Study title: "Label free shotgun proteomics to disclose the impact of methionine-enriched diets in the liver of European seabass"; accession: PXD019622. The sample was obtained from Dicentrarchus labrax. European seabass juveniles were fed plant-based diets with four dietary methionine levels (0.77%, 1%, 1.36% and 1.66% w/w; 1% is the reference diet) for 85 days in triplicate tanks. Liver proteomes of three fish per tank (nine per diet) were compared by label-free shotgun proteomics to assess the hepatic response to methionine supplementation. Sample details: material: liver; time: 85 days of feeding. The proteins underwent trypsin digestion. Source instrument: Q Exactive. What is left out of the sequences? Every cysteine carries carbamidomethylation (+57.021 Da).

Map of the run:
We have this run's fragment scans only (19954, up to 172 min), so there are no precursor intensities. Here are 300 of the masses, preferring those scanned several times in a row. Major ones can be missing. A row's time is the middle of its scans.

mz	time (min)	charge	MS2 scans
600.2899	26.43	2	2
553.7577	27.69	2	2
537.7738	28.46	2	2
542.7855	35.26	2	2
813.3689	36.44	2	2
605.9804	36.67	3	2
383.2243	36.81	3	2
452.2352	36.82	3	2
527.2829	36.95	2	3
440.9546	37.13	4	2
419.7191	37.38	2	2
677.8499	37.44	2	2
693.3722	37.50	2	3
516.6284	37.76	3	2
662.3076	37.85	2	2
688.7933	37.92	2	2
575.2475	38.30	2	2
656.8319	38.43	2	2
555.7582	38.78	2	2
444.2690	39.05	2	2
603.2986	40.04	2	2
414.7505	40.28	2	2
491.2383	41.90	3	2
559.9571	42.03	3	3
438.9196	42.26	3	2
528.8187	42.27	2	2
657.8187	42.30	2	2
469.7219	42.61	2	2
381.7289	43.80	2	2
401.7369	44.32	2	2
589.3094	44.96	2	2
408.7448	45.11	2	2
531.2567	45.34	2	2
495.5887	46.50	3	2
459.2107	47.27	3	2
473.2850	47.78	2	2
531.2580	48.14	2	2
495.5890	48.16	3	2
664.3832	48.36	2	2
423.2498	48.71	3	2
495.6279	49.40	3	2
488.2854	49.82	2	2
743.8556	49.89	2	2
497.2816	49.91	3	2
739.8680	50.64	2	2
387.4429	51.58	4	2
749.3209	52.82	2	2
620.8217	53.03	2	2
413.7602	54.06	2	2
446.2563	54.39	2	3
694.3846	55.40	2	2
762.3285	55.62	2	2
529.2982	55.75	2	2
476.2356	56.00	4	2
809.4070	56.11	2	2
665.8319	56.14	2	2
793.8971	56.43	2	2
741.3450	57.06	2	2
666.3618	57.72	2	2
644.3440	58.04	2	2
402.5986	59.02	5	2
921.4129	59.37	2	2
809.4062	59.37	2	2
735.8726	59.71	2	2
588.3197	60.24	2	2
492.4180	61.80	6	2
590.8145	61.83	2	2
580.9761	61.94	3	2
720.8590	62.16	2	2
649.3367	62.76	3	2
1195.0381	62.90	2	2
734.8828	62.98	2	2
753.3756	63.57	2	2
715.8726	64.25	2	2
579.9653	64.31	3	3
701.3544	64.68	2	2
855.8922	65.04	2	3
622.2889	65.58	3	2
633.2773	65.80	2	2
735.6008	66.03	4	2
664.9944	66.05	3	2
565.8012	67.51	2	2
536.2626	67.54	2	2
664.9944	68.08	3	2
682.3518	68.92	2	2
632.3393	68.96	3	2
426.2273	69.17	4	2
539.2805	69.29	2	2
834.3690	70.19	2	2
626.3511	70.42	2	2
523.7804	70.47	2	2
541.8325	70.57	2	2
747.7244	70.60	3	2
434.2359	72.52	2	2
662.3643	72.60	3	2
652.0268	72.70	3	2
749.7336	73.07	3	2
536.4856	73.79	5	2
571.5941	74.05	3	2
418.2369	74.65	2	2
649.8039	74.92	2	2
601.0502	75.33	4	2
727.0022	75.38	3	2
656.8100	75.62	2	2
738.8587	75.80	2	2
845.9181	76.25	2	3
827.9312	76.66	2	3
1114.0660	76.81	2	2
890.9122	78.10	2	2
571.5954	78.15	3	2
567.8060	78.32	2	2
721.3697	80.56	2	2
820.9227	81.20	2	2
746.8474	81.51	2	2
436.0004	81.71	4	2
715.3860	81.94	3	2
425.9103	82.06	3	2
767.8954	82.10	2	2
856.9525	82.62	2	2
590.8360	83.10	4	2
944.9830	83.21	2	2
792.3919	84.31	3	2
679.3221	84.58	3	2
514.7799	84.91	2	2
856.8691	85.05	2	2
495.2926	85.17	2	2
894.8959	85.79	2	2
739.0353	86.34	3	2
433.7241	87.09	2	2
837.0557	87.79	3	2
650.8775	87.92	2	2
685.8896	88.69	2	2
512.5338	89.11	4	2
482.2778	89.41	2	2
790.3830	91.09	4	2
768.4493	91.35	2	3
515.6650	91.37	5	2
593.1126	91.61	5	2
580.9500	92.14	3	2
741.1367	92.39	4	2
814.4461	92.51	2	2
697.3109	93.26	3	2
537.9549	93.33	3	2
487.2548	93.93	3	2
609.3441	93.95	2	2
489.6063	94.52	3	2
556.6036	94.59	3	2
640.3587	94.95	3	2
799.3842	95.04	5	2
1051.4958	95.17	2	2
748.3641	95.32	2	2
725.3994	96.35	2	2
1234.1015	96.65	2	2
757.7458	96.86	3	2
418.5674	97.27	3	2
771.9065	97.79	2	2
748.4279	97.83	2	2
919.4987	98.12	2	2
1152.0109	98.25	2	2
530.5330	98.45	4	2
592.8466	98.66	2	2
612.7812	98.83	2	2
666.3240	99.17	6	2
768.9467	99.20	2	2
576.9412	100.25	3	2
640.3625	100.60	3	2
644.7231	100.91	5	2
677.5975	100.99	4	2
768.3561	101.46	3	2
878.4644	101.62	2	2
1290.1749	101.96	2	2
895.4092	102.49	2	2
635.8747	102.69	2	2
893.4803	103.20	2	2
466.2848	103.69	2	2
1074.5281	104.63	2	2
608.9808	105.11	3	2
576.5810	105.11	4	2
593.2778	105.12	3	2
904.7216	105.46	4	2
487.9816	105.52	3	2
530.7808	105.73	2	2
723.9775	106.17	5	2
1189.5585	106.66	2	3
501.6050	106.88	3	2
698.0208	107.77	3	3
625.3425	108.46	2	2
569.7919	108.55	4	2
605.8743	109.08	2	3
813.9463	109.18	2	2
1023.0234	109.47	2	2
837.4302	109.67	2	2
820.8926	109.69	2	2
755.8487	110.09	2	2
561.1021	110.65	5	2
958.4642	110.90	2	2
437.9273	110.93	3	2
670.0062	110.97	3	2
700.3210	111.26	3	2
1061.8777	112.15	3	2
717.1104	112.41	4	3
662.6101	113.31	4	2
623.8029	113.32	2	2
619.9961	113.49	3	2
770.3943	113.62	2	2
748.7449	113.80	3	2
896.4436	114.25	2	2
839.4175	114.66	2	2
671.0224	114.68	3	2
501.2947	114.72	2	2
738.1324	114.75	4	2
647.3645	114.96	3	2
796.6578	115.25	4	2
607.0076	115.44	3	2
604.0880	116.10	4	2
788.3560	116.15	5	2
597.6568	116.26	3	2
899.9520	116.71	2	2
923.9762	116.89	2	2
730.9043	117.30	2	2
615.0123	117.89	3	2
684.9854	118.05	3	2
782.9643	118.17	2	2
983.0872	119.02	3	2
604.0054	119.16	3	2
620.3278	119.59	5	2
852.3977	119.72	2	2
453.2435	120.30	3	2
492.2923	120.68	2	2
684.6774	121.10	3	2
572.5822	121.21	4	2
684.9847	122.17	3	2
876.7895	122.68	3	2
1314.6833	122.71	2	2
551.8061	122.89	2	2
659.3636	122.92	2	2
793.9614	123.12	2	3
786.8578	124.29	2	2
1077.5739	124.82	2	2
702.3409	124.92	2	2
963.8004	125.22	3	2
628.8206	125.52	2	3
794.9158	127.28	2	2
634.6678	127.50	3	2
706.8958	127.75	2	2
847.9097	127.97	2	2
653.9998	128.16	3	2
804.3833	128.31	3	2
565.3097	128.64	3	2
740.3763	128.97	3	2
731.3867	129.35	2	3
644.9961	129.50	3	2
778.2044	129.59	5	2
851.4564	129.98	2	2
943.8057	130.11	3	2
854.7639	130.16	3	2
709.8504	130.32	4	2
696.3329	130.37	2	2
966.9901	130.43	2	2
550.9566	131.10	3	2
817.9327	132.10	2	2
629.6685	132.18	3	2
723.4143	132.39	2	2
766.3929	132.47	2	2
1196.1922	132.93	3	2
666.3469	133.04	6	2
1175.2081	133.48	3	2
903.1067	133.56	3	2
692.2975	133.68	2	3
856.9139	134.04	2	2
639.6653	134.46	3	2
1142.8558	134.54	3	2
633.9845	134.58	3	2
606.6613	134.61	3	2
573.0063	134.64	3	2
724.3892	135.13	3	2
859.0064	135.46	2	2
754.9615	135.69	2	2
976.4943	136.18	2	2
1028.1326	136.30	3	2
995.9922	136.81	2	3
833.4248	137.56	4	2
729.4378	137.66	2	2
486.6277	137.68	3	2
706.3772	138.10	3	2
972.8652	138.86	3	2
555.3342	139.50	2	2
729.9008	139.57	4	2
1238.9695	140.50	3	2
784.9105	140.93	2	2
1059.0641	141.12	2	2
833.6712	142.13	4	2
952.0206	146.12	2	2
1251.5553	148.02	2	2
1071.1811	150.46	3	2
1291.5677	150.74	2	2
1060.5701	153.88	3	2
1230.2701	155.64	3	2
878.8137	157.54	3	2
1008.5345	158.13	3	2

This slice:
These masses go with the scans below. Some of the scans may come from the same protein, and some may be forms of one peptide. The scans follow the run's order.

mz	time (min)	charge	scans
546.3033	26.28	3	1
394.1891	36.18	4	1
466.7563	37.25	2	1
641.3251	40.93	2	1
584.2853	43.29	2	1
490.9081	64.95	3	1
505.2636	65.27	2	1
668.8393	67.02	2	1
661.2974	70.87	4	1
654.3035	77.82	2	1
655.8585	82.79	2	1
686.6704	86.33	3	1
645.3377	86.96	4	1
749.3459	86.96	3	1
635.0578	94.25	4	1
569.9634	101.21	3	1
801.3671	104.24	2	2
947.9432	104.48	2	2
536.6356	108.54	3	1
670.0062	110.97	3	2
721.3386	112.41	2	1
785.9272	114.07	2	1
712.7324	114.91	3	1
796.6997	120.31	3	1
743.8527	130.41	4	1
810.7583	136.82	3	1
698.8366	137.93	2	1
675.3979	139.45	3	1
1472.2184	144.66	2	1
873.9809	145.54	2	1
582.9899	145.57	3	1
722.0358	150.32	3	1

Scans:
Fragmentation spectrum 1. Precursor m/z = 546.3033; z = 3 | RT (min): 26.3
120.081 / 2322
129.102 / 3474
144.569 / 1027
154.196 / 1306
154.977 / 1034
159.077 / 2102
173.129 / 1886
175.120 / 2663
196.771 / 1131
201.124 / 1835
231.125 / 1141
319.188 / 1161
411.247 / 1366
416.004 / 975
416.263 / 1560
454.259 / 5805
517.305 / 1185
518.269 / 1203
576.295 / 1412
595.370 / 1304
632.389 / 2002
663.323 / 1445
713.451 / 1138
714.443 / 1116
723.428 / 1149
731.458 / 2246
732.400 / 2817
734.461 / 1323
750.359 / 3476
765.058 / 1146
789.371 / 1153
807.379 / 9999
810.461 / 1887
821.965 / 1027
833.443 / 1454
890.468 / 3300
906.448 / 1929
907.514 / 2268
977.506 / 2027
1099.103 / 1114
Labelled peaks: 175.120 [y1], 319.188 [b3-H2O], 416.263 [y3], 576.295 [y4], 632.389 [b6], 663.323 [y5], 713.451 [b7-H2O], 731.458 [b7], 750.359 [y6], 789.371 [y7-H2O], 807.379 [y7], 906.448 [y8]
Sequence: AKHPVVVVGSSCLQR
Confidence: confident
Competing matches: none close

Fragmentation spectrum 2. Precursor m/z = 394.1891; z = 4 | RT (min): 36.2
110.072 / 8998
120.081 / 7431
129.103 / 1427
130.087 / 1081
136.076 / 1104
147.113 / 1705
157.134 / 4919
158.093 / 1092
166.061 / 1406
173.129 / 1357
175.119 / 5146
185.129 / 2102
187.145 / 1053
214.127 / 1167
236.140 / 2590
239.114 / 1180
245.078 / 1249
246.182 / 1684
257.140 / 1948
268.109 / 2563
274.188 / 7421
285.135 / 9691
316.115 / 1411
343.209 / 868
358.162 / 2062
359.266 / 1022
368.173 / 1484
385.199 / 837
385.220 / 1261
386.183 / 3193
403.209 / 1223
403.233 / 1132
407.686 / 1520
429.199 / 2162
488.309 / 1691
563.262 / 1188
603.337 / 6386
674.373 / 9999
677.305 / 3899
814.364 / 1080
Labelled peaks: 110.072 [immonium H], 120.081 [immonium F], 158.093 [y1-NH3], 175.119 [y1], 239.114 [internal HT], 257.140 [a2], 274.188 [y2], 285.135 [b2], 368.173 [b3-H2O], 385.220 [y3-H2O], 386.183 [b3], 403.233 [y3], 407.686 [y6^2], 563.262 [y4], 677.305 [y5], 814.364 [y6]
Sequence: FHTINFHNCEVR
Confidence: confident
Competing matches: none close
Likely interfering peptide: LADELVK/2 at m/z 394.23, with 147.113 [y1], 185.129 [b2], 246.182 [y2], 359.266 [y3], 429.199 [b4], 488.309 [y4], 603.337 [y5], 674.373 [y6]

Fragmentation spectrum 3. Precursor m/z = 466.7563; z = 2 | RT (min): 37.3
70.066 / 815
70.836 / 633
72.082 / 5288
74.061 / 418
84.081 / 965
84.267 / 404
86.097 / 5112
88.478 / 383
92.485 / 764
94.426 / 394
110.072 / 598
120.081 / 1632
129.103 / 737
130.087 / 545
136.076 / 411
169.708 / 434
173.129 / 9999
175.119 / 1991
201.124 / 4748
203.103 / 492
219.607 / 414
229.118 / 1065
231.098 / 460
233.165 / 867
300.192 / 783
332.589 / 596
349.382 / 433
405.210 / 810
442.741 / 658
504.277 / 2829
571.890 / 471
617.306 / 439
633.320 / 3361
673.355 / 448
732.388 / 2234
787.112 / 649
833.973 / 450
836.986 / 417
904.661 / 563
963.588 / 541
Labelled peaks: 72.082 [immonium V], 74.061 [immonium T], 86.097 [immonium L/I], 173.129 [a2], 175.119 [y1], 201.124 [b2], 203.103 [internal TE-CO], 229.118 [internal VE], 231.098 [internal TE], 300.192 [b3], 405.210 [y3], 504.277 [y4], 633.320 [y5], 732.388 [y6]
Sequence: SLVEVTER
Confidence: confident
Competing matches: none close

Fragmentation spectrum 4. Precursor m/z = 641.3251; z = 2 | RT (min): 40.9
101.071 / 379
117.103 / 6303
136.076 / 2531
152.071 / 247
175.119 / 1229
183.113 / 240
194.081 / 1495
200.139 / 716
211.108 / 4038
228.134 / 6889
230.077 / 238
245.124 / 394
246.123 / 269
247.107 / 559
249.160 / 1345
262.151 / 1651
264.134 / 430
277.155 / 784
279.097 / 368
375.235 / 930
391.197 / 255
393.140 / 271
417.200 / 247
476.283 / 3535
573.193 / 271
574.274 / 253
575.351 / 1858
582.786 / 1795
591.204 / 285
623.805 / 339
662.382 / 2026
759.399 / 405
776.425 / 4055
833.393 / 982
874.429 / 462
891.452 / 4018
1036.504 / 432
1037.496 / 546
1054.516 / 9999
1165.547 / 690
Labelled peaks: 101.071 [immonium Q], 136.076 [immonium Y], 175.119 [y1], 200.139 [a2], 211.108 [b2-NH3], 228.134 [b2], 230.077 [internal DN], 245.124 [y2-NH3], 262.151 [y2], 279.097 [internal YD], 375.235 [y3], 391.197 [b3], 393.140 [internal YDN], 476.283 [y4], 575.351 [y5], 582.786 [y10-H2O^2], 662.382 [y6], 759.399 [y7-NH3], 776.425 [y7], 874.429 [y8-NH3], 891.452 [y8], 1036.504 [y9-H2O], 1037.496 [y9-NH3], 1054.516 [y9], 1165.547 [y10-NH3]
Sequence: VQYDNSVTISR
Confidence: confident
Competing matches: none close

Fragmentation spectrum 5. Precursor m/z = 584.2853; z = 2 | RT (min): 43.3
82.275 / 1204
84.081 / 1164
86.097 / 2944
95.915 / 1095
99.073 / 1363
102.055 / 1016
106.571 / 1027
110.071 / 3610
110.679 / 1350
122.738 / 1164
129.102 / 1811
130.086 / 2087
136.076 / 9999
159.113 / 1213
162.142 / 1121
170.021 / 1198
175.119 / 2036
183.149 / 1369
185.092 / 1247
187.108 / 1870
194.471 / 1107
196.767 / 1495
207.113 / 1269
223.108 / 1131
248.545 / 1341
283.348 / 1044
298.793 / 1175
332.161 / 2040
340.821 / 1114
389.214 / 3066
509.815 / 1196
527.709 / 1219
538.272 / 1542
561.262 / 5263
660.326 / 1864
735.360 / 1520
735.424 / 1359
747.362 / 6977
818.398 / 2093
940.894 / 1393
Labelled peaks: 136.076 [immonium Y], 159.113 [a2], 175.119 [y1], 187.108 [b2], 332.161 [b3-H2O], 389.214 [y3], 561.262 [y5], 660.326 [y6], 747.362 [y7], 818.398 [y8]
Sequence: VSYASVGDVDR
Confidence: confident
Competing matches: none close

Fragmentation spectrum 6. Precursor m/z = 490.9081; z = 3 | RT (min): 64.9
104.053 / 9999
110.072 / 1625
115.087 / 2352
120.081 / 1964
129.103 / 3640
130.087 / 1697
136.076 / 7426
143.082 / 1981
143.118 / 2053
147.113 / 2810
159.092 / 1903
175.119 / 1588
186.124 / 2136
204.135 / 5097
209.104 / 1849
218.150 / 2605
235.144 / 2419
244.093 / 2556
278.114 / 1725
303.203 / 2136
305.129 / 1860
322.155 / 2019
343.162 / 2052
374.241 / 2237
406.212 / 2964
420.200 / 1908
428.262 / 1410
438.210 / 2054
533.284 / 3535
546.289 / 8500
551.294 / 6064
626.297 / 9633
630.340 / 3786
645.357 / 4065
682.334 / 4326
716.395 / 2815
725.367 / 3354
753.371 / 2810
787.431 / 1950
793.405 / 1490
Labelled peaks: 104.053 [immonium M], 115.087 [a2], 129.103 [y1-H2O], 130.087 [y1-NH3], 136.076 [immonium Y], 143.082 [b2], 147.113 [y1], 218.150 [y2], 278.114 [internal GYG], 406.212 [y4], 626.297 [y6], 725.367 [y7]
Sequence: AALSGTGGMVGYGMAK
Confidence: fairly confident
Competing matches: none close
Likely interfering peptide: AHGATIMAAVGDAVGK/3 at m/z 490.26, with 204.135 [y2], 209.104 [b2], 303.203 [y3], 374.241 [y4], 438.210 [b5], 546.289 [y6], 551.294 [b6], 645.357 [y7], 682.334 [b7], 716.395 [y8], 753.371 [b8], 787.431 [y9]

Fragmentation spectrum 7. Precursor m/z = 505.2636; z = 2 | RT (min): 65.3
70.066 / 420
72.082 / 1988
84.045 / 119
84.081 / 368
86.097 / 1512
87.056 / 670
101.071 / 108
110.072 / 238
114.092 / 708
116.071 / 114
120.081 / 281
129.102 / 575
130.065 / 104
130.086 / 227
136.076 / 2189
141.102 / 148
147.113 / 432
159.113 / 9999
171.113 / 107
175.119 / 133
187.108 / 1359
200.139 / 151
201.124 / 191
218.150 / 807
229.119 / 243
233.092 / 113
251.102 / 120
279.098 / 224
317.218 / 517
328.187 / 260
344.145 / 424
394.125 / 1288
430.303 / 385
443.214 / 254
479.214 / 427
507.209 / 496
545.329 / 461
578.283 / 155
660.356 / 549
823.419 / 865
Labelled peaks: 72.082 [immonium V], 84.081 [immonium K-NH3], 86.097 [immonium L/I], 129.102 [y1-H2O], 130.086 [y1-NH3], 136.076 [immonium Y], 147.113 [y1], 159.113 [a2], 171.113 [internal VA], 187.108 [b2], 200.139 [y2-H2O], 201.124 [y2-NH3], 218.150 [y2], 229.119 [internal DL], 251.102 [internal YD-CO], 279.098 [internal YD], 317.218 [y3], 328.187 [internal DLV], 344.145 [internal DDL], 394.125 [internal YDD], 430.303 [y4], 443.214 [internal DDLV], 507.209 [internal YDDL], 545.329 [y5], 660.356 [y6], 823.419 [y7]
Sequence: SVYDDLVAK
Confidence: confident
Competing matches: none close

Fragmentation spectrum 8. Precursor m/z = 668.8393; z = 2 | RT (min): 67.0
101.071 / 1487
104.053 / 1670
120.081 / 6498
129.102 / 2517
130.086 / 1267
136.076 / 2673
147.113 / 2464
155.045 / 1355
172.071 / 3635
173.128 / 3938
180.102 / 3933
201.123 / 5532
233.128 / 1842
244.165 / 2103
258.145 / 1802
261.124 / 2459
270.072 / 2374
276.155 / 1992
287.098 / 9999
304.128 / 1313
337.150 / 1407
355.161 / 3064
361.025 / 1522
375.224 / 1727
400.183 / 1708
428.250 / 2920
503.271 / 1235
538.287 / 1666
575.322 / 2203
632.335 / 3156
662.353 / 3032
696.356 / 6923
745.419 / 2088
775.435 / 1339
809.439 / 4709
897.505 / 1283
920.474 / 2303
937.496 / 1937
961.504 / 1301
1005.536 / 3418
Labelled peaks: 101.071 [immonium Q], 129.102 [y1-H2O], 130.086 [y1-NH3], 136.076 [immonium Y], 147.113 [y1], 155.045 [b2-NH3], 172.071 [b2], 258.145 [y2-H2O], 270.072 [b3-NH3], 276.155 [y2], 287.098 [b3], 375.224 [y3], 400.183 [b4], 538.287 [y4], 696.356 [y6], 809.439 [y7], 920.474 [y8-NH3], 937.496 [y8]
Sequence: GNDLQIGTYVEK
Confidence: confident
Competing matches: none close

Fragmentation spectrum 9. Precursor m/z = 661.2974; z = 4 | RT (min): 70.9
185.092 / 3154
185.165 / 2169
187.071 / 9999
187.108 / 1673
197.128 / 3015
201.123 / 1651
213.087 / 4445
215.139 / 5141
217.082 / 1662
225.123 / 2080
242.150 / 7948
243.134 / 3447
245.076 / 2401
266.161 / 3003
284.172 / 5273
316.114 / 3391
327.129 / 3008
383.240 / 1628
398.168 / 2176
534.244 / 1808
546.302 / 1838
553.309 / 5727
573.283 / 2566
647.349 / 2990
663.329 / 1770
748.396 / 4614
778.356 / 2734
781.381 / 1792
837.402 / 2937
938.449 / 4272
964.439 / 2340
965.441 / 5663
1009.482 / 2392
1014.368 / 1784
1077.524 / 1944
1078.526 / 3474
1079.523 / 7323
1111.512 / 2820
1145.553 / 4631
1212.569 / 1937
Labelled peaks: 187.071 [b2], 266.161 [y2-H2O], 284.172 [y2], 316.114 [b3], 327.129 [internal PDN], 383.240 [y3], 398.168 [internal PDNA], 546.302 [y4], 573.283 [y10^2], 647.349 [y5], 748.396 [y6], 1145.553 [y10]
Sequence: ADEMYDKCIELEPDNATTYVHK
Confidence: fairly confident
Competing matches: none close

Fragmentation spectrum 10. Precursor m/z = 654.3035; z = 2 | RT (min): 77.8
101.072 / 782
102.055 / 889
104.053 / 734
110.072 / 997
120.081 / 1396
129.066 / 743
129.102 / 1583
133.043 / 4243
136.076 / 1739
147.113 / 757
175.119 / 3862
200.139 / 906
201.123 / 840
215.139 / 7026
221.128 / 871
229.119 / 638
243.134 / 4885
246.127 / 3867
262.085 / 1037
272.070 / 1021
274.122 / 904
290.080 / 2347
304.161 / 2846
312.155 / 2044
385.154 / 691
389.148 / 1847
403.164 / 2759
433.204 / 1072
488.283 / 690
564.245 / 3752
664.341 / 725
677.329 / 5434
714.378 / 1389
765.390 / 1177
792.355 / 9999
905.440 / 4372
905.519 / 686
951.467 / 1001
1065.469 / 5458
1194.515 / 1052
Labelled peaks: 102.055 [immonium E], 104.053 [immonium M], 133.043 [immonium C(cam)], 175.119 [y1], 201.123 [internal ID-CO], 215.139 [a2], 229.119 [internal ID], 243.134 [b2], 246.127 [internal CI-CO], 262.085 [internal EC-CO], 272.070 [internal EC-H2O], 274.122 [internal CI], 290.080 [internal EC], 304.161 [y2], 385.154 [b3-H2O], 389.148 [internal CID], 403.164 [b3], 433.204 [y3], 564.245 [y4], 677.329 [y5], 792.355 [y6], 905.440 [y7], 1065.469 [y8], 1194.515 [y9]
Sequence: IECIDIMEER
Confidence: confident
Competing matches: none close

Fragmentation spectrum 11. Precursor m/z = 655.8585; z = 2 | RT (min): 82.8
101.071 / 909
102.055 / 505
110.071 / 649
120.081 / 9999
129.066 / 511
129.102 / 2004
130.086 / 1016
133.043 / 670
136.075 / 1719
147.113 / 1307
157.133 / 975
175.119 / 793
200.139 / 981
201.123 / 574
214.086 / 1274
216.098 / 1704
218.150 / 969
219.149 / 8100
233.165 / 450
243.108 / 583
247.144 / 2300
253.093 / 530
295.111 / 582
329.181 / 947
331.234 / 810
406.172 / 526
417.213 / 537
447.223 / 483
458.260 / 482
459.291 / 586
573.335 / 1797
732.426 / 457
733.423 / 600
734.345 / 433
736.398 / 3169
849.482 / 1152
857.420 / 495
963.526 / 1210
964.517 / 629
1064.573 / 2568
Labelled peaks: 101.071 [immonium Q], 120.081 [immonium F], 129.102 [y1-H2O], 130.086 [y1-NH3], 136.075 [immonium Y], 147.113 [y1], 200.139 [y2-H2O], 201.123 [y2-NH3], 216.098 [internal TN], 218.150 [y2], 219.149 [a2], 243.108 [internal NQ], 247.144 [b2], 329.181 [internal TNL], 331.234 [y3], 406.172 [internal YNQ], 459.291 [y4], 573.335 [y5], 736.398 [y6], 849.482 [y7], 963.526 [y8], 1064.573 [y9]
Sequence: FVTNLYNQLAK
Confidence: confident
Competing matches: none close

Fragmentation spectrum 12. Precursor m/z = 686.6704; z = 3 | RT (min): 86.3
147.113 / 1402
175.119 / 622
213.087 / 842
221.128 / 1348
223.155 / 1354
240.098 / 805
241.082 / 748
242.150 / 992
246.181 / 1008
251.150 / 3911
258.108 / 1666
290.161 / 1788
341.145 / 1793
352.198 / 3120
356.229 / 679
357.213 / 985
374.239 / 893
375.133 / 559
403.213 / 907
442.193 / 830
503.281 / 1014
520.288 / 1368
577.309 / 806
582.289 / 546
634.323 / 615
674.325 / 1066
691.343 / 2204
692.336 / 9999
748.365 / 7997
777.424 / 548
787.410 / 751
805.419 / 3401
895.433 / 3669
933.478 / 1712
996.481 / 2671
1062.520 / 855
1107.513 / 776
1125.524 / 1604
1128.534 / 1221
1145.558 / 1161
Labelled peaks: 147.113 [y1], 223.155 [a2], 240.098 [internal QE-H2O], 242.150 [internal LQ], 246.181 [y2], 251.150 [b2], 258.108 [internal QE], 341.145 [internal PAGD], 352.198 [b3], 356.229 [y3-H2O], 357.213 [y3-NH3], 374.239 [y3], 375.133 [internal GGME], 403.213 [b8^2], 503.281 [y4], 520.288 [b5], 577.309 [b6], 582.289 [b11^2], 634.323 [y5], 674.325 [b7-H2O], 691.343 [y6], 692.336 [b7], 748.365 [y7], 777.424 [a8], 787.410 [b8-H2O], 805.419 [b8], 895.433 [y8], 933.478 [b9], 996.481 [y9], 1062.520 [b10], 1107.513 [y10-H2O], 1125.524 [y10], 1145.558 [b11-H2O]
Sequence: HLTPAGDLQETFGGMEQVK
Confidence: confident
Competing matches: none close

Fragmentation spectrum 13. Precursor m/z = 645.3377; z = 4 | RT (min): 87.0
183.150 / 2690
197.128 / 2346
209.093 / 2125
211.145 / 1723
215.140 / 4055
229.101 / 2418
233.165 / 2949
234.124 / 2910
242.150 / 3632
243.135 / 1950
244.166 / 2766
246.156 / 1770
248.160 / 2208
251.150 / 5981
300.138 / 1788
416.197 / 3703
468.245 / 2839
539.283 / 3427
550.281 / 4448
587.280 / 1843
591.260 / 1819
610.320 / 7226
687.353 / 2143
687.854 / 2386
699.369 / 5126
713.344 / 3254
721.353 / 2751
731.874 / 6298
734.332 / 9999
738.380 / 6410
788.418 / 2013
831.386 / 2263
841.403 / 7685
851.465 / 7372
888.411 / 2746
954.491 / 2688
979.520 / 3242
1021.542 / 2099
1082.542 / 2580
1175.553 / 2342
Labelled peaks: 246.156 [y2], 416.197 [y7^2], 687.353 [b13-H2O^2], 687.854 [b13-H2O^2 M+1], 731.874 [b14^2], 734.332 [y6], 788.418 [b15^2], 831.386 [y7], 888.411 [y8]
Sequence: VAVTSHAYHPQSLALLGPPMMEAR picked at isotope +2
Confidence: fairly confident
Competing matches: none close

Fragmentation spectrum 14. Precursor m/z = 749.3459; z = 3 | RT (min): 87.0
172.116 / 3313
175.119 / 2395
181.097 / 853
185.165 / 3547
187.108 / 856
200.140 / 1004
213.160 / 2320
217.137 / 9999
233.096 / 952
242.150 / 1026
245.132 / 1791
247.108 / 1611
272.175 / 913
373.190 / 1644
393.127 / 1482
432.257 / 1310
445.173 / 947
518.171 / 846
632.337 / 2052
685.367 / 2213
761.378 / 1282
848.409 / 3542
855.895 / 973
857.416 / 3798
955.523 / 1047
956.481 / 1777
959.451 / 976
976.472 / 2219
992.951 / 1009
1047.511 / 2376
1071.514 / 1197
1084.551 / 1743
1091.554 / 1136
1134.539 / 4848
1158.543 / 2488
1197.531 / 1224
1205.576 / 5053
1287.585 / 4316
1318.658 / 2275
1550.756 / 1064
Labelled peaks: 175.119 [y1], 217.137 [a2], 233.096 [internal TM], 242.150 [internal IQ], 245.132 [b2], 373.190 [b3], 393.127 [internal CTM], 432.257 [y3], 632.337 [y5], 761.378 [y6], 848.409 [y7], 855.895 [y15^2], 959.451 [y8-NH3], 976.472 [y8], 992.951 [y17-NH3^2], 1047.511 [y9], 1134.539 [y10], 1205.576 [y11], 1318.658 [y12], 1550.756 [y14]
Sequence: MIQYCTMLASAQSEAEKER
Confidence: confident
Competing matches: none close

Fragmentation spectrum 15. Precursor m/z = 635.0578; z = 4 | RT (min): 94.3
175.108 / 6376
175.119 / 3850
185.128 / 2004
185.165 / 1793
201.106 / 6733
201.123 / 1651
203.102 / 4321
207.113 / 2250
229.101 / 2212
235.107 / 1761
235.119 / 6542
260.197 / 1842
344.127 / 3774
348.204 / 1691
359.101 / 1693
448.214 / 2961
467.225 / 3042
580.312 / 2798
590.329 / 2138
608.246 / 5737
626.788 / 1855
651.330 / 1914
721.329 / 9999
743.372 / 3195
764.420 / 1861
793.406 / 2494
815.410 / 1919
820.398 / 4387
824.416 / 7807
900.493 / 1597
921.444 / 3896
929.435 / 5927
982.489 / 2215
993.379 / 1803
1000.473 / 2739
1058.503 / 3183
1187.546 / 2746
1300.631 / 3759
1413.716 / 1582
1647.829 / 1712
Labelled peaks: 175.108 [a2], 175.119 [y1], 201.106 [internal PM-CO], 201.123 [internal TV], 203.102 [b2], 229.101 [internal PM], 235.119 [internal PH], 344.127 [internal PMD], 348.204 [internal PHI], 448.214 [y4], 467.225 [internal EHTV], 590.329 [internal PHILE], 608.246 [y5], 721.329 [y6], 815.410 [y14-H2O^2], 820.398 [y7], 824.416 [y14^2], 921.444 [y8], 1058.503 [y9], 1187.546 [y10], 1300.631 [y11], 1413.716 [y12], 1647.829 [y14]
Sequence: TTPMDSTGVPHILEHTVLCGSER
Confidence: confident
Competing matches: none close

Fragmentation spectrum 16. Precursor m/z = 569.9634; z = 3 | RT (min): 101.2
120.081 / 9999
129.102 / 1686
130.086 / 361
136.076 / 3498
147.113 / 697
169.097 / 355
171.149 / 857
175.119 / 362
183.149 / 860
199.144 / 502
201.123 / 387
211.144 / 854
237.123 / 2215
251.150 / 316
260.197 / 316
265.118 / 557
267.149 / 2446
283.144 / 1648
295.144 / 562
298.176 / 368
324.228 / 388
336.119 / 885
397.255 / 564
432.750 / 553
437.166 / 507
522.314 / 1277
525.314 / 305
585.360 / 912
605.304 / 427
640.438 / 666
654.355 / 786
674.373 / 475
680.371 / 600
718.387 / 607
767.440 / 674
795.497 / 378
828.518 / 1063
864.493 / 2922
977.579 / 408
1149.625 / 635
Labelled peaks: 120.081 [immonium F], 129.102 [y1-H2O], 130.086 [y1-NH3], 136.076 [immonium Y], 147.113 [y1], 183.149 [internal LP-CO], 211.144 [internal LP], 237.123 [internal TY-CO], 251.150 [internal HL], 260.197 [y2], 265.118 [internal TY], 267.149 [a2], 295.144 [b2], 324.228 [internal LPL], 336.119 [internal YGD], 397.255 [y3], 432.750 [y7^2], 437.166 [internal TYGD], 525.314 [y4], 605.304 [internal PLEQH], 654.355 [y5], 718.387 [internal PLEQHL], 767.440 [y6], 864.493 [y7], 977.579 [y8], 1149.625 [y10]
Sequence: FFTYGDLPLEQHLK
Confidence: confident
Competing matches: none close

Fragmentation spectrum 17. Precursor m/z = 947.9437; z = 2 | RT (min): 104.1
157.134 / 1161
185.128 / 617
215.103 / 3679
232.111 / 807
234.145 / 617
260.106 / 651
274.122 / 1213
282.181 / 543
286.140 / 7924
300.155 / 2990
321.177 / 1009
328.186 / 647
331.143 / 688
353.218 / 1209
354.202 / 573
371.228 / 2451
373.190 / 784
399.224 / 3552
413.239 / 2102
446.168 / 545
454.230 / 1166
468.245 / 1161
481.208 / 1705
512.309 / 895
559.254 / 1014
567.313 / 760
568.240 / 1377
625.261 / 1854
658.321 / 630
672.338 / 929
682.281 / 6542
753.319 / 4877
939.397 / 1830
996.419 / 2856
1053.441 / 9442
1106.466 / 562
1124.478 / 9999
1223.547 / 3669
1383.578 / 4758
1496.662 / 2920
Labelled peaks: 157.134 [internal AI-CO], 185.128 [internal AI], 215.103 [b2], 232.111 [internal CV-CO], 234.145 [y2], 260.106 [internal CV], 274.122 [internal LC], 286.140 [b3], 300.155 [internal DAI], 321.177 [y3], 331.143 [internal CVA], 371.228 [a4], 373.190 [internal LCV], 399.224 [b4], 413.239 [internal DAIL], 481.208 [y4], 512.309 [b5], 568.240 [y5], 625.261 [y6], 672.338 [b6], 682.281 [y7], 753.319 [y8], 939.397 [y9], 996.419 [y10], 1053.441 [y11], 1106.466 [y12-H2O], 1124.478 [y12], 1223.547 [y13], 1383.578 [y14], 1496.662 [y15]
Sequence: VDAILCVAGGWAGGSCSSK
Confidence: confident
Competing matches: none close

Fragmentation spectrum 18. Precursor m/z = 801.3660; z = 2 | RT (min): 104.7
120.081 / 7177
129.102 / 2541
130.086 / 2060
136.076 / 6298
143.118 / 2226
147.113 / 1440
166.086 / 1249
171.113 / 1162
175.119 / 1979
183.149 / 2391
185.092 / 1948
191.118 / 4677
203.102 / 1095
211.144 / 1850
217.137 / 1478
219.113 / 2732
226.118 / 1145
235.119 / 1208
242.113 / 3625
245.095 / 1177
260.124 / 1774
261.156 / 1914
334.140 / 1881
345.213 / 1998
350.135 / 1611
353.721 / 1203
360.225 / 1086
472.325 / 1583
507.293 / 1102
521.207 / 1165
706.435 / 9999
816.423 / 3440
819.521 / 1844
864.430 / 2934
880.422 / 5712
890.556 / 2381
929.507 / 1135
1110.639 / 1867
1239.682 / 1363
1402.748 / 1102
Labelled peaks: 120.081 [immonium F], 129.102 [y1-H2O], 130.086 [y1-NH3], 147.113 [y1], 191.118 [a2], 219.113 [b2], 261.156 [y2], 334.140 [b3], 350.135 [internal FDS], 360.225 [y3], 507.293 [y4], 521.207 [internal PM(+15.99)EF], 816.423 [y7-CH4SO], 880.422 [y7], 929.507 [y8-CH4SO]
Sequence: AFDSGMLPM(+15.99)EFVNK
Confidence: leaning
Competing matches: AFDSGM(+15.99)LPMEFVNK, doubtful
The fragments leave the site open.
Likely interfering peptide: TTGIVM(+15.99)DSGDGVTHTVPIYEGYALPHAILR/4 at m/z 800.66, with 175.119 [y1], 203.102 [b2], 260.124 [b3], 472.325 [y4], 706.435 [y6], 819.521 [y7], 890.556 [y8], 1110.639 [y10], 1239.682 [y11], 1402.748 [y12]

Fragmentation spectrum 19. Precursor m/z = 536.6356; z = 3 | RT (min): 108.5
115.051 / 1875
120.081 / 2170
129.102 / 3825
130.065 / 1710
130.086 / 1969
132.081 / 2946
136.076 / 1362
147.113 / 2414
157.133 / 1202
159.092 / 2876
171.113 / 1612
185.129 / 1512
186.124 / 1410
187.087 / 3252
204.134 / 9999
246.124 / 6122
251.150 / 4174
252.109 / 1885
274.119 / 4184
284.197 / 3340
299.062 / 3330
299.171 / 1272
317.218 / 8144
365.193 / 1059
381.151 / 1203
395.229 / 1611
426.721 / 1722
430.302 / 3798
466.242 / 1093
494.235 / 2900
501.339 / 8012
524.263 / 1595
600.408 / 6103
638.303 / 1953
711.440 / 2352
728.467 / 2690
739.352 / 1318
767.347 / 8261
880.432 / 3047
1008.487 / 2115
Labelled peaks: 129.102 [y1-H2O], 130.086 [y1-NH3], 147.113 [y1], 157.133 [internal AL-CO], 159.092 [immonium W], 171.113 [internal VA], 185.129 [internal AL], 186.124 [y2-H2O], 204.134 [y2], 246.124 [a2], 251.150 [internal LH], 252.109 [internal HN], 274.119 [b2], 284.197 [internal VAL], 299.171 [internal QVA], 317.218 [y3], 365.193 [internal LHN], 381.151 [internal HNE], 430.302 [y4], 494.235 [internal LHNE], 501.339 [y5], 524.263 [b4], 600.408 [y6], 638.303 [b5], 711.440 [y7-NH3], 728.467 [y7], 739.352 [a6], 767.347 [b6], 880.432 [b7], 1008.487 [b8]
Sequence: SWLHNELQVALLGK
Confidence: confident
Competing matches: none close

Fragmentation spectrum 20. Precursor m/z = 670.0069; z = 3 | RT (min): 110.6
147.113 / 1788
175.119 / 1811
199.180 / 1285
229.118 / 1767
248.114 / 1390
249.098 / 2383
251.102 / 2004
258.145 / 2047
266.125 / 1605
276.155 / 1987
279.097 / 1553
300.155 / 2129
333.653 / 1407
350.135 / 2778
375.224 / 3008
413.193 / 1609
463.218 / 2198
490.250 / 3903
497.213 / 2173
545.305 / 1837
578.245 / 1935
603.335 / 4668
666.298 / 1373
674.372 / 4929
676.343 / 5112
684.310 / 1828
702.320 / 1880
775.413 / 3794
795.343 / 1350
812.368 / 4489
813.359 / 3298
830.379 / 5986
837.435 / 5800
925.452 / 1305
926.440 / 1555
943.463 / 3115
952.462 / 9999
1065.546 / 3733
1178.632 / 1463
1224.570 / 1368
Labelled peaks: 147.113 [y1], 229.118 [internal LD], 248.114 [b2-H2O], 249.098 [b2-NH3], 251.102 [internal DY-CO], 258.145 [y2-H2O], 266.125 [b2], 276.155 [y2], 279.097 [internal DY], 300.155 [internal ALD], 350.135 [internal DYA], 375.224 [y3], 413.193 [b3], 463.218 [internal LDYA], 490.250 [y4], 497.213 [b4-NH3], 603.335 [y5], 674.372 [y6], 684.310 [b6-H2O], 702.320 [b6], 812.368 [b7-H2O], 813.359 [b7-NH3], 830.379 [b7], 837.435 [y7], 925.452 [b8-H2O], 926.440 [b8-NH3], 943.463 [b8], 952.462 [y8], 1065.546 [y9], 1178.632 [y10]
Sequence: QHFTSTQLLDYALDVEK
Confidence: confident
Competing matches: none close

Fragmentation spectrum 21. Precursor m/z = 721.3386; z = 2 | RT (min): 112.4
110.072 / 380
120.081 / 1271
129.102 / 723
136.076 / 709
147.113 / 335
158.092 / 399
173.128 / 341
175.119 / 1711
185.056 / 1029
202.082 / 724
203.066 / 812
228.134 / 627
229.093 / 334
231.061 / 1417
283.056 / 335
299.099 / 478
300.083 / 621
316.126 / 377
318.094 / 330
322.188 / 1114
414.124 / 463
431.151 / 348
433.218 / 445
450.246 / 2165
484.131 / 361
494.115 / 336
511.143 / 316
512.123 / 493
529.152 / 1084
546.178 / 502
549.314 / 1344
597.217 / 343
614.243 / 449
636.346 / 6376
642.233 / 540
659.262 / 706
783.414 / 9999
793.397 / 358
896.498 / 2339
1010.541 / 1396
Labelled peaks: 120.081 [immonium F], 158.092 [y1-NH3], 175.119 [y1], 202.082 [internal SN], 203.066 [a2], 228.134 [internal NL], 229.093 [internal NN], 231.061 [b2], 300.083 [b3-H2O], 316.126 [internal SNN], 318.094 [b3], 322.188 [y2], 414.124 [b4-H2O], 431.151 [internal DSNN], 433.218 [y3-NH3], 450.246 [y3], 529.152 [b5-NH3], 546.178 [b5], 549.314 [y4], 636.346 [y5], 642.233 [b6-NH3], 659.262 [b6], 783.414 [y6], 896.498 [y7], 1010.541 [y8]
Sequence: DDSNNLFSVQFR
Confidence: confident
Competing matches: none close

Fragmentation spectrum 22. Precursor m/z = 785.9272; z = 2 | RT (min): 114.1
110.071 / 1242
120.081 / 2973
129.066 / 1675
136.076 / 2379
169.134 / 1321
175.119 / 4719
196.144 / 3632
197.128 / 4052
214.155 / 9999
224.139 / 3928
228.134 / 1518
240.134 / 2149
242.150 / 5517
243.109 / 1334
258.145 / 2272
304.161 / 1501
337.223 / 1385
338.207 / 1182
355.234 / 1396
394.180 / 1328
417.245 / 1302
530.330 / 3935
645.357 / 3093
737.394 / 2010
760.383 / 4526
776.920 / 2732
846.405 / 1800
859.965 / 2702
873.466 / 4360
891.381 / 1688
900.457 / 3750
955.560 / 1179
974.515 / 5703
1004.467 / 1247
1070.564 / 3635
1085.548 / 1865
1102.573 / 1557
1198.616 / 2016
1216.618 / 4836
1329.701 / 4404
Labelled peaks: 175.119 [y1], 214.155 [a2], 224.139 [b2-H2O], 228.134 [internal IN], 242.150 [b2], 243.109 [internal NQ], 304.161 [y2], 337.223 [b3-H2O], 338.207 [b3-NH3], 355.234 [b3], 417.245 [y3], 530.330 [y4], 645.357 [y5], 760.383 [y6], 776.920 [p-H2O^2], 873.466 [y7], 974.515 [y8], 1085.548 [y9-NH3], 1102.573 [y9], 1198.616 [y10-H2O], 1216.618 [y10], 1329.701 [y11]
Sequence: QIINQTIDDIIER
Confidence: confident
Competing matches: none close

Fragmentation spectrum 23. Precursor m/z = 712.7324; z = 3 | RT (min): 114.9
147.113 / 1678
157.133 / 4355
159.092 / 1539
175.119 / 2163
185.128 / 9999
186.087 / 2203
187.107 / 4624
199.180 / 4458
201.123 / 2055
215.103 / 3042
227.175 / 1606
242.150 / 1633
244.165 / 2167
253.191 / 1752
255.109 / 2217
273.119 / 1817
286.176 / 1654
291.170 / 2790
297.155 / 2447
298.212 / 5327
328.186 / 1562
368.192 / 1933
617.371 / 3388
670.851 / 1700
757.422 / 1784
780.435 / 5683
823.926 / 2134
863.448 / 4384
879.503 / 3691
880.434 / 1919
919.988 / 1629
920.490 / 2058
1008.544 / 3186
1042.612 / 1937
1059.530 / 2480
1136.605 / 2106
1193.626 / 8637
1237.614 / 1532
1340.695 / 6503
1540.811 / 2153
Labelled peaks: 147.113 [y1], 157.133 [a2], 185.128 [b2], 186.087 [internal GQ], 199.180 [internal II-CO], 201.123 [internal SL], 227.175 [internal II], 255.109 [internal GQS-H2O], 273.119 [internal GQS], 298.212 [b3], 617.371 [y5], 670.851 [y11^2], 780.435 [y6], 863.448 [y15^2], 879.503 [y7], 919.988 [y16^2], 920.490 [y16^2 M+1], 1008.544 [y8], 1136.605 [y9], 1193.626 [y10], 1340.695 [y11], 1540.811 [y13]
Sequence: LAIIGQSLFGQEVYSNLRK
Confidence: confident
Competing matches: none close

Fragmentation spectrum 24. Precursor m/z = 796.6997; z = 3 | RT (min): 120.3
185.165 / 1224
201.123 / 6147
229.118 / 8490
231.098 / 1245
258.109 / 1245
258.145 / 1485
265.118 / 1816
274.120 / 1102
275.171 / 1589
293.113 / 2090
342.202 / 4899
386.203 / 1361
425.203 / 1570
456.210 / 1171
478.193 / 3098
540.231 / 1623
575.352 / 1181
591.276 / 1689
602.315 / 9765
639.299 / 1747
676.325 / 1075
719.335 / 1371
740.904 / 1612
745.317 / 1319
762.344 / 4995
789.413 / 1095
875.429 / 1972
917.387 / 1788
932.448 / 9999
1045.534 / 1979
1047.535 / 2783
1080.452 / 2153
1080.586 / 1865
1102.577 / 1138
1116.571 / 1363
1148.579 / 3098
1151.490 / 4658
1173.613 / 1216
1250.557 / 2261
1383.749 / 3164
Labelled peaks: 231.098 [internal TE], 258.109 [internal EQ], 258.145 [y2-NH3], 265.118 [a2], 274.120 [internal LC], 275.171 [y2], 293.113 [b2], 386.203 [y3-H2O], 456.210 [internal PTEQ], 478.193 [b4], 591.276 [b5], 602.315 [y5], 719.335 [b6], 745.317 [y6-NH3], 762.344 [y6], 875.429 [y7], 932.448 [y8], 1045.534 [y9], 1116.571 [y10]
Sequence: YENAIQCYTEAIGLCPTEQK
Confidence: confident
Competing matches: none close

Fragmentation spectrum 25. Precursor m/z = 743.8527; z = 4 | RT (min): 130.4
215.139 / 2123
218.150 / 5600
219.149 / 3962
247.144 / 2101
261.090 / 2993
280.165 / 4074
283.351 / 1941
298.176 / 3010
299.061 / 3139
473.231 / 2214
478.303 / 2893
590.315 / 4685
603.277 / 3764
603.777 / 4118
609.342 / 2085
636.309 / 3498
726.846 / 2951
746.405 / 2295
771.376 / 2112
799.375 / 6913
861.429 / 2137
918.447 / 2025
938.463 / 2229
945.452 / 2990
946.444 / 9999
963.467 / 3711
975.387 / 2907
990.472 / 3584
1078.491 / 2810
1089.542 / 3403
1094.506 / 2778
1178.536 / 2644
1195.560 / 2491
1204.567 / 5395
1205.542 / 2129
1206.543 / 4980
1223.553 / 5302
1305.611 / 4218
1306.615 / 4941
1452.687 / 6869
Labelled peaks: 218.150 [y2], 219.149 [internal VF-CO], 247.144 [internal VF], 261.090 [internal ME], 280.165 [internal PTV-H2O], 298.176 [internal PTV], 473.231 [b8-H2O^2], 478.303 [y4], 603.277 [b10-H2O^2], 603.777 [b10-H2O^2 M+1], 609.342 [y5], 636.309 [b6-NH3], 726.846 [y12^2], 746.405 [y6], 799.375 [b7-NH3], 861.429 [y7], 945.452 [b8-H2O], 946.444 [b8-NH3], 963.467 [b8], 990.472 [y8], 1089.542 [y9], 1094.506 [b9], 1195.560 [a10], 1204.567 [y10], 1205.542 [b10-H2O], 1223.553 [b10], 1305.611 [y11], 1306.615 [y22-H2O^2], 1452.687 [y12]
Sequence: QVDRPGYFMEPTVFTDVEDHMFIAK
Confidence: confident
Competing matches: none close

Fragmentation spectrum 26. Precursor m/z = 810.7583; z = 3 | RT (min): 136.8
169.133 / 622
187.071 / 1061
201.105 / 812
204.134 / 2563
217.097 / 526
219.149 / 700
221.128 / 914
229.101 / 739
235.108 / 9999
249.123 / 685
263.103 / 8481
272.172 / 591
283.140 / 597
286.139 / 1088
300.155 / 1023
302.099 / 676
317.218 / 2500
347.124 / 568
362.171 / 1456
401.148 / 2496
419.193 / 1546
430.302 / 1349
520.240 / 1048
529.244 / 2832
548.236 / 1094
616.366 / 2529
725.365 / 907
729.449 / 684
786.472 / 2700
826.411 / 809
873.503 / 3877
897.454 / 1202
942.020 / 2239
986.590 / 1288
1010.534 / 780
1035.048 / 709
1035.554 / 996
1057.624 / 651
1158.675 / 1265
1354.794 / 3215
Labelled peaks: 187.071 [internal GE], 201.105 [internal PM-CO], 204.134 [y2], 229.101 [internal PM], 235.108 [a2], 263.103 [b2], 286.139 [internal VGE], 300.155 [internal IGE], 317.218 [y3], 362.171 [b3], 401.148 [internal PMGD], 419.193 [b4], 430.302 [y4], 520.240 [a5], 529.244 [internal PMGDK], 548.236 [b5], 616.366 [y6], 729.449 [y7], 786.472 [y8], 873.503 [y9], 942.020 [y19^2], 986.590 [y10], 1035.048 [y21^2], 1035.554 [y21^2 M+1], 1057.624 [y11], 1158.675 [y12], 1354.794 [y14]
Sequence: DFVGEPMGDKPVTALSGIGEILGK
Confidence: confident
Competing matches: none close

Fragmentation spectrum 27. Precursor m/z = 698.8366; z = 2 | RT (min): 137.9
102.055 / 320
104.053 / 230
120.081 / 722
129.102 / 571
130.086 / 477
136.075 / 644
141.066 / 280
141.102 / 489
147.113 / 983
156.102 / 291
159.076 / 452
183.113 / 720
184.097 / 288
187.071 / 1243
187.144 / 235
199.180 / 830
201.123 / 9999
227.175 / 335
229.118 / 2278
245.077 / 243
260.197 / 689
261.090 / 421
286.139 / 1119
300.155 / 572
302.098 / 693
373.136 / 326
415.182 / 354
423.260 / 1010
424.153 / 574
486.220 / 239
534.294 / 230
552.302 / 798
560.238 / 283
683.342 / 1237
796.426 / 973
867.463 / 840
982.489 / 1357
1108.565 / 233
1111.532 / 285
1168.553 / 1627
Labelled peaks: 102.055 [immonium E], 104.053 [immonium M], 129.102 [y1-H2O], 130.086 [y1-NH3], 136.075 [immonium Y], 147.113 [y1], 159.076 [internal GE-CO], 187.071 [internal GE], 201.123 [a2], 229.118 [b2], 245.077 [internal ED], 260.197 [y2], 261.090 [internal ME], 286.139 [b3], 300.155 [internal LGE], 302.098 [internal GED], 373.136 [internal GEDA], 415.182 [b4], 423.260 [y3], 424.153 [internal MEY], 534.294 [y4-H2O], 552.302 [y4], 683.342 [y5], 796.426 [y6], 867.463 [y7], 982.489 [y8], 1111.532 [y9], 1168.553 [y10]
Sequence: DLGEDALMEYLK
Confidence: confident
Competing matches: none close

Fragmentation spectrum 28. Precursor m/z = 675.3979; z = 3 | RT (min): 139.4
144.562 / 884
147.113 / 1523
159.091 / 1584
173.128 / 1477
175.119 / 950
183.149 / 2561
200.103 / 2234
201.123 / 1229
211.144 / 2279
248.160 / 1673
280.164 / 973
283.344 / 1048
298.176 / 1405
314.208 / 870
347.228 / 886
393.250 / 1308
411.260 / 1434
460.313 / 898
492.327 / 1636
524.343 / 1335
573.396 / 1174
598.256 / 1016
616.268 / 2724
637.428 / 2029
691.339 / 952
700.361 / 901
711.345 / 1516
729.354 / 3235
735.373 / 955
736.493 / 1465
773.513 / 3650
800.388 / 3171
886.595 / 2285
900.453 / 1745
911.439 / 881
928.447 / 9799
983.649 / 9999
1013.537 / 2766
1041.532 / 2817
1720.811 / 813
Labelled peaks: 147.113 [y1], 173.128 [internal SL-CO], 183.149 [internal LP-CO], 200.103 [internal AQ], 201.123 [internal SL], 211.144 [internal LP], 248.160 [y2], 280.164 [internal PLS-H2O], 298.176 [internal PLS], 314.208 [internal LSL], 347.228 [y3], 411.260 [internal LPLS], 460.313 [y4], 492.327 [y9^2], 524.343 [internal PLSLL], 573.396 [y5], 598.256 [b5-H2O], 616.268 [b5], 637.428 [internal PLSLLL], 711.345 [b6-H2O], 729.354 [b6], 773.513 [y7], 800.388 [b7], 886.595 [y8], 900.453 [a8], 928.447 [b8], 983.649 [y9], 1013.537 [a9], 1041.532 [b9]
Sequence: ERENSLAQLPLSLLLVTK
Confidence: confident
Competing matches: none close

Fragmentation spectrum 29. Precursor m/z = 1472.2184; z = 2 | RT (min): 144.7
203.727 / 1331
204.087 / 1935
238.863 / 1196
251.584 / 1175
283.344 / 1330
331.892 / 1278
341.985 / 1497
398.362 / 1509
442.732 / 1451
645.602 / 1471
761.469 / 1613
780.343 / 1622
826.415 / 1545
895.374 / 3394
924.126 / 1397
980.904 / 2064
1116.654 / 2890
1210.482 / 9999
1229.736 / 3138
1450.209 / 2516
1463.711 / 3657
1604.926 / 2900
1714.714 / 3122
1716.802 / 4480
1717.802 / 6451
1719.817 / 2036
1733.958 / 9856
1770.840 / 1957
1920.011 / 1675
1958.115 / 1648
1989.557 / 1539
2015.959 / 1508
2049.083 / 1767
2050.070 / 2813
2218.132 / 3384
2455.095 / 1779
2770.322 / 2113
Labelled peaks: 761.469 [y7], 780.343 [b7], 895.374 [b8], 1116.654 [y11], 1210.482 [b11], 1229.736 [y12], 1463.711 [p-NH3^2], 1604.926 [y15], 1714.714 [b15], 1733.958 [y16], 1920.011 [y18], 2049.083 [y19], 2050.070 [y19 M+1]
Sequence: TCGGFTRDEADEFVEIGALNGIFVLGR
Confidence: fairly confident
Competing matches: none close

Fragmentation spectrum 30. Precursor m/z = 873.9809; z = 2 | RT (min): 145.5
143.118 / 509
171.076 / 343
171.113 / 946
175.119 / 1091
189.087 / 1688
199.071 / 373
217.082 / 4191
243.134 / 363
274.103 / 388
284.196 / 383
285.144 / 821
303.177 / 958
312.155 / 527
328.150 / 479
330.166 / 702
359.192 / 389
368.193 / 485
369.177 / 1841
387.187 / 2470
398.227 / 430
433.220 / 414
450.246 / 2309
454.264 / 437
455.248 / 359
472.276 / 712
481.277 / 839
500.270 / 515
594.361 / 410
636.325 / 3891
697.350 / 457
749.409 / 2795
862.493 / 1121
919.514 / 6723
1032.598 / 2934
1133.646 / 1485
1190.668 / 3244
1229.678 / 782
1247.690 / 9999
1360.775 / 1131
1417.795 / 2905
Labelled peaks: 143.118 [internal IG-CO], 171.113 [internal IG], 175.119 [y1], 189.087 [a2], 199.071 [b2-H2O], 217.082 [b2], 243.134 [internal EI], 284.196 [internal IGL], 303.177 [y2], 312.155 [b3-H2O], 330.166 [b3], 359.192 [a4], 369.177 [b4-H2O], 387.187 [b4], 433.220 [y3-NH3], 450.246 [y3], 472.276 [a5], 500.270 [b5], 636.325 [y4], 697.350 [b8-H2O], 749.409 [y5], 862.493 [y6], 919.514 [y7], 1032.598 [y8], 1133.646 [y9], 1190.668 [y10], 1229.678 [y11-H2O], 1247.690 [y11], 1360.775 [y12], 1417.795 [y13]
Sequence: SEIGLGGTLGLLWFQR
Confidence: confident
Competing matches: none close

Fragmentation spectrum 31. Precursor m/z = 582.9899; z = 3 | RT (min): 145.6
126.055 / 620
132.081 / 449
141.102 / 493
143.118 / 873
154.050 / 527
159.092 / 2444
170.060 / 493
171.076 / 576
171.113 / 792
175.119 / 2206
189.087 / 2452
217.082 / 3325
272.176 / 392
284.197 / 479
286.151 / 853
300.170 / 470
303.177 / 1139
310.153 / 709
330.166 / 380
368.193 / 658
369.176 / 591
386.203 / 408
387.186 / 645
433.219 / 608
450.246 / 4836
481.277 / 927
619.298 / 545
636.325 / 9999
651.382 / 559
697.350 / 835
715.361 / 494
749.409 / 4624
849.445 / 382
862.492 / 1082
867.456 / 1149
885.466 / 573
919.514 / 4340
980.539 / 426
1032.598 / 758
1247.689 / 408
The same neutral mass as scan 30, at another charge and at about the same time. The peaks in common include that scan's y2, y3, y4, y5, y6, y7, y8 and y11.
Labelled peaks: 143.118 [internal IG-CO], 159.092 [immonium W], 171.113 [internal IG], 175.119 [y1], 189.087 [a2], 217.082 [b2], 272.176 [internal LW-CO], 284.197 [internal IGL], 286.151 [y2-NH3], 300.170 [internal LW], 303.177 [y2], 310.153 [y4-NH3^2], 330.166 [b3], 369.176 [b4-H2O], 387.186 [b4], 433.219 [y3-NH3], 450.246 [y3], 619.298 [y4-NH3], 636.325 [y4], 697.350 [b8-H2O], 715.361 [b8], 749.409 [y5], 862.492 [y6], 867.456 [b10-H2O], 885.466 [b10], 919.514 [y7], 980.539 [b11-H2O], 1032.598 [y8], 1247.689 [y11]
Sequence: SEIGLGGTLGLLWFQR
Confidence: confident
Competing matches: none close

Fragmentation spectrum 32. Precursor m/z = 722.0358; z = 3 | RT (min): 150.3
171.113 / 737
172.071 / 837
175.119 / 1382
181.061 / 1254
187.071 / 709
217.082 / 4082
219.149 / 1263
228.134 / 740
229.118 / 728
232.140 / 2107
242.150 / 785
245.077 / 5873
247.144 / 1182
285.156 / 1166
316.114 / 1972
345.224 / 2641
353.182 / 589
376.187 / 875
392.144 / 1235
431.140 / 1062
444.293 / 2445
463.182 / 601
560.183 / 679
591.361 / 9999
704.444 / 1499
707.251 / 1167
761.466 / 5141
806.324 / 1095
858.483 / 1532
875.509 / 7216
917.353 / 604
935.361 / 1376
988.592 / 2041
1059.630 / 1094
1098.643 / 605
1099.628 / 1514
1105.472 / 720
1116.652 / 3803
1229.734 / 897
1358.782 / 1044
Against scan 29, this peptide measures about 779.34 Da lighter. The peaks in common include that scan's y7, y11 and y12. Moved by the same mass: scan 29's b11 to 431.140 (b4 here), b15 to 935.361 (b8 here).
Labelled peaks: 171.113 [internal IG], 172.071 [internal NG], 175.119 [y1], 187.071 [internal AD], 217.082 [a2], 219.149 [internal FV-CO], 228.134 [internal LN], 229.118 [internal VE], 232.140 [y2], 242.150 [internal IGA], 245.077 [b2], 247.144 [internal FV], 285.156 [internal LNG], 316.114 [b3], 345.224 [y3], 376.187 [internal EFV], 392.144 [internal DEF], 431.140 [b4], 444.293 [y4], 463.182 [internal ADEF], 560.183 [b5], 591.361 [y5], 704.444 [y6], 707.251 [b6], 761.466 [y7], 806.324 [b7], 858.483 [y8-NH3], 875.509 [y8], 917.353 [b8-H2O], 935.361 [b8], 988.592 [y9], 1059.630 [y10], 1099.628 [y11-NH3], 1105.472 [b10], 1116.652 [y11], 1229.734 [y12], 1358.782 [y13]
Sequence: DEADEFVEIGALNGIFVLGR
Confidence: confident
Competing matches: none close

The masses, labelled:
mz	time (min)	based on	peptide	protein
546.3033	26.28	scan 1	AKHPVVVVGSSCLQR	NADH-ubiquinone oxidoreductase 75 kDa subunit, mitochondrial (A0A8C4ES99)
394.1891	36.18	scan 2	FHTINFHNCEVR	hnrnpa3
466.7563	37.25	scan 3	SLVEVTER	pitrm1
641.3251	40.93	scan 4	VQYDNSVTISR	sec14l7
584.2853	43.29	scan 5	VSYASVGDVDR	aldh1l2
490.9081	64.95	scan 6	AALSGTGGMVGYGMAK	Dihydropteridine reductase (A0A8C4FEM5)
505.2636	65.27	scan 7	SVYDDLVAK	ATP-citrate synthase (A0A8C4HXR0)
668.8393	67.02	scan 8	GNDLQIGTYVEK	NADH-ubiquinone oxidoreductase 75 kDa subunit, mitochondrial (A0A8C4ES99)
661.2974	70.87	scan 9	ADEMYDKCIELEPDNATTYVHK	Mitochondrial import receptor subunit TOM70 (A0A8C4GQS6)
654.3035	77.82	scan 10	IECIDIMEER	hnrnpa3
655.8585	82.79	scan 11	FVTNLYNQLAK	arhgap35a
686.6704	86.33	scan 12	HLTPAGDLQETFGGMEQVK	pitrm1
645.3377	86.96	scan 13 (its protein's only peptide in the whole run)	VAVTSHAYHPQSLALLGPPMMEAR picked at isotope +2	foxk1 (rests on one peptide)
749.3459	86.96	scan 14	MIQYCTMLASAQSEAEKER	snrnp200
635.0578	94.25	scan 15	TTPMDSTGVPHILEHTVLCGSER	pitrm1
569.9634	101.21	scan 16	FFTYGDLPLEQHLK	pitrm1
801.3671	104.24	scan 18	AFDSGMLPM(+15.99)EFVNK (site uncertain)	ATP-citrate synthase (A0A8C4HXR0)
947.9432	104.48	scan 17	VDAILCVAGGWAGGSCSSK	Dihydropteridine reductase (A0A8C4FEM5)
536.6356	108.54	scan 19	SWLHNELQVALLGK	NADH-ubiquinone oxidoreductase 75 kDa subunit, mitochondrial (A0A8C4ES99)
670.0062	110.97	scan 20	QHFTSTQLLDYALDVEK	ATP-citrate synthase (A0A8C4HXR0)
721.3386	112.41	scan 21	DDSNNLFSVQFR	pitrm1
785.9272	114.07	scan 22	QIINQTIDDIIER	pitrm1
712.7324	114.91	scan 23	LAIIGQSLFGQEVYSNLRK	aldh1l2
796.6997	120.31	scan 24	YENAIQCYTEAIGLCPTEQK	Mitochondrial import receptor subunit TOM70 (A0A8C4GQS6)
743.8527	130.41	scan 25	QVDRPGYFMEPTVFTDVEDHMFIAK	aldh1l2
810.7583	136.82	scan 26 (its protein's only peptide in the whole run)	DFVGEPMGDKPVTALSGIGEILGK	Barrier-to-autointegration factor-like protein (A0A8P4GFV2) (rests on one peptide)
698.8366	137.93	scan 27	DLGEDALMEYLK	aldh1l2
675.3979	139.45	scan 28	ERENSLAQLPLSLLLVTK	arhgap35a
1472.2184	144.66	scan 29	TCGGFTRDEADEFVEIGALNGIFVLGR	ATP-citrate synthase (A0A8C4HXR0)
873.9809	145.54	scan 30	SEIGLGGTLGLLWFQR	ATP-citrate synthase (A0A8C4HXR0)
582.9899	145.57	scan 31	SEIGLGGTLGLLWFQR	ATP-citrate synthase (A0A8C4HXR0)
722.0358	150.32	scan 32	DEADEFVEIGALNGIFVLGR	ATP-citrate synthase (A0A8C4HXR0)

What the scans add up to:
- Scans 1, 8 and 19: 3 peptides of NADH-ubiquinone oxidoreductase 75 kDa subunit, mitochondrial (A0A8C4ES99). These scans cover residues 208-219, 428-441 and 476-490 of its 734 residues.
- Scans 2 and 10: 2 peptides of Heterogeneous nuclear ribonucleoprotein A3 (hnrnpa3, A0A8C4DTD7). These scans cover residues 134-143 and 170-181 of its 338 residues.
- Scans 3, 12, 15, 16, 21 and 22: 6 peptides of Presequence protease, mitochondrial (pitrm1, A0A8C4ICH9). These scans cover residues 80-114, 263-276, 404-416, 726-744 and 988-995 of its 1025 residues.
- Scans 5, 23, 25 and 27: 4 peptides of formyltetrahydrofolate dehydrogenase (aldh1l2, A0A8P4KPP6). These scans cover residues 40-58, 489-499, 814-838 and 919-930 of its 938 residues.
- Scans 6 and 17: 2 peptides of Dihydropteridine reductase (A0A8C4FEM5). These scans cover residues 74-92 and 133-148 of its 237 residues.
- Scans 7, 18, 20, 29, 30, 31 and 32: 6 peptides of ATP-citrate synthase (A0A8C4HXR0). These scans cover residues 816-824, 882-897, 966-979, 1013-1029 and 1056-1082 of its 1118 residues.
- Scans 9 and 24: 2 peptides of Mitochondrial import receptor subunit TOM70 (A0A8C4GQS6). These scans cover residues 99-118 and 464-485 of its 577 residues.
- Scans 11 and 28: 2 peptides of Rho GTPase-activating protein 35 (arhgap35a, A0A8C4GEF6). These scans cover residues 180-190 and 690-707 of its 1566 residues.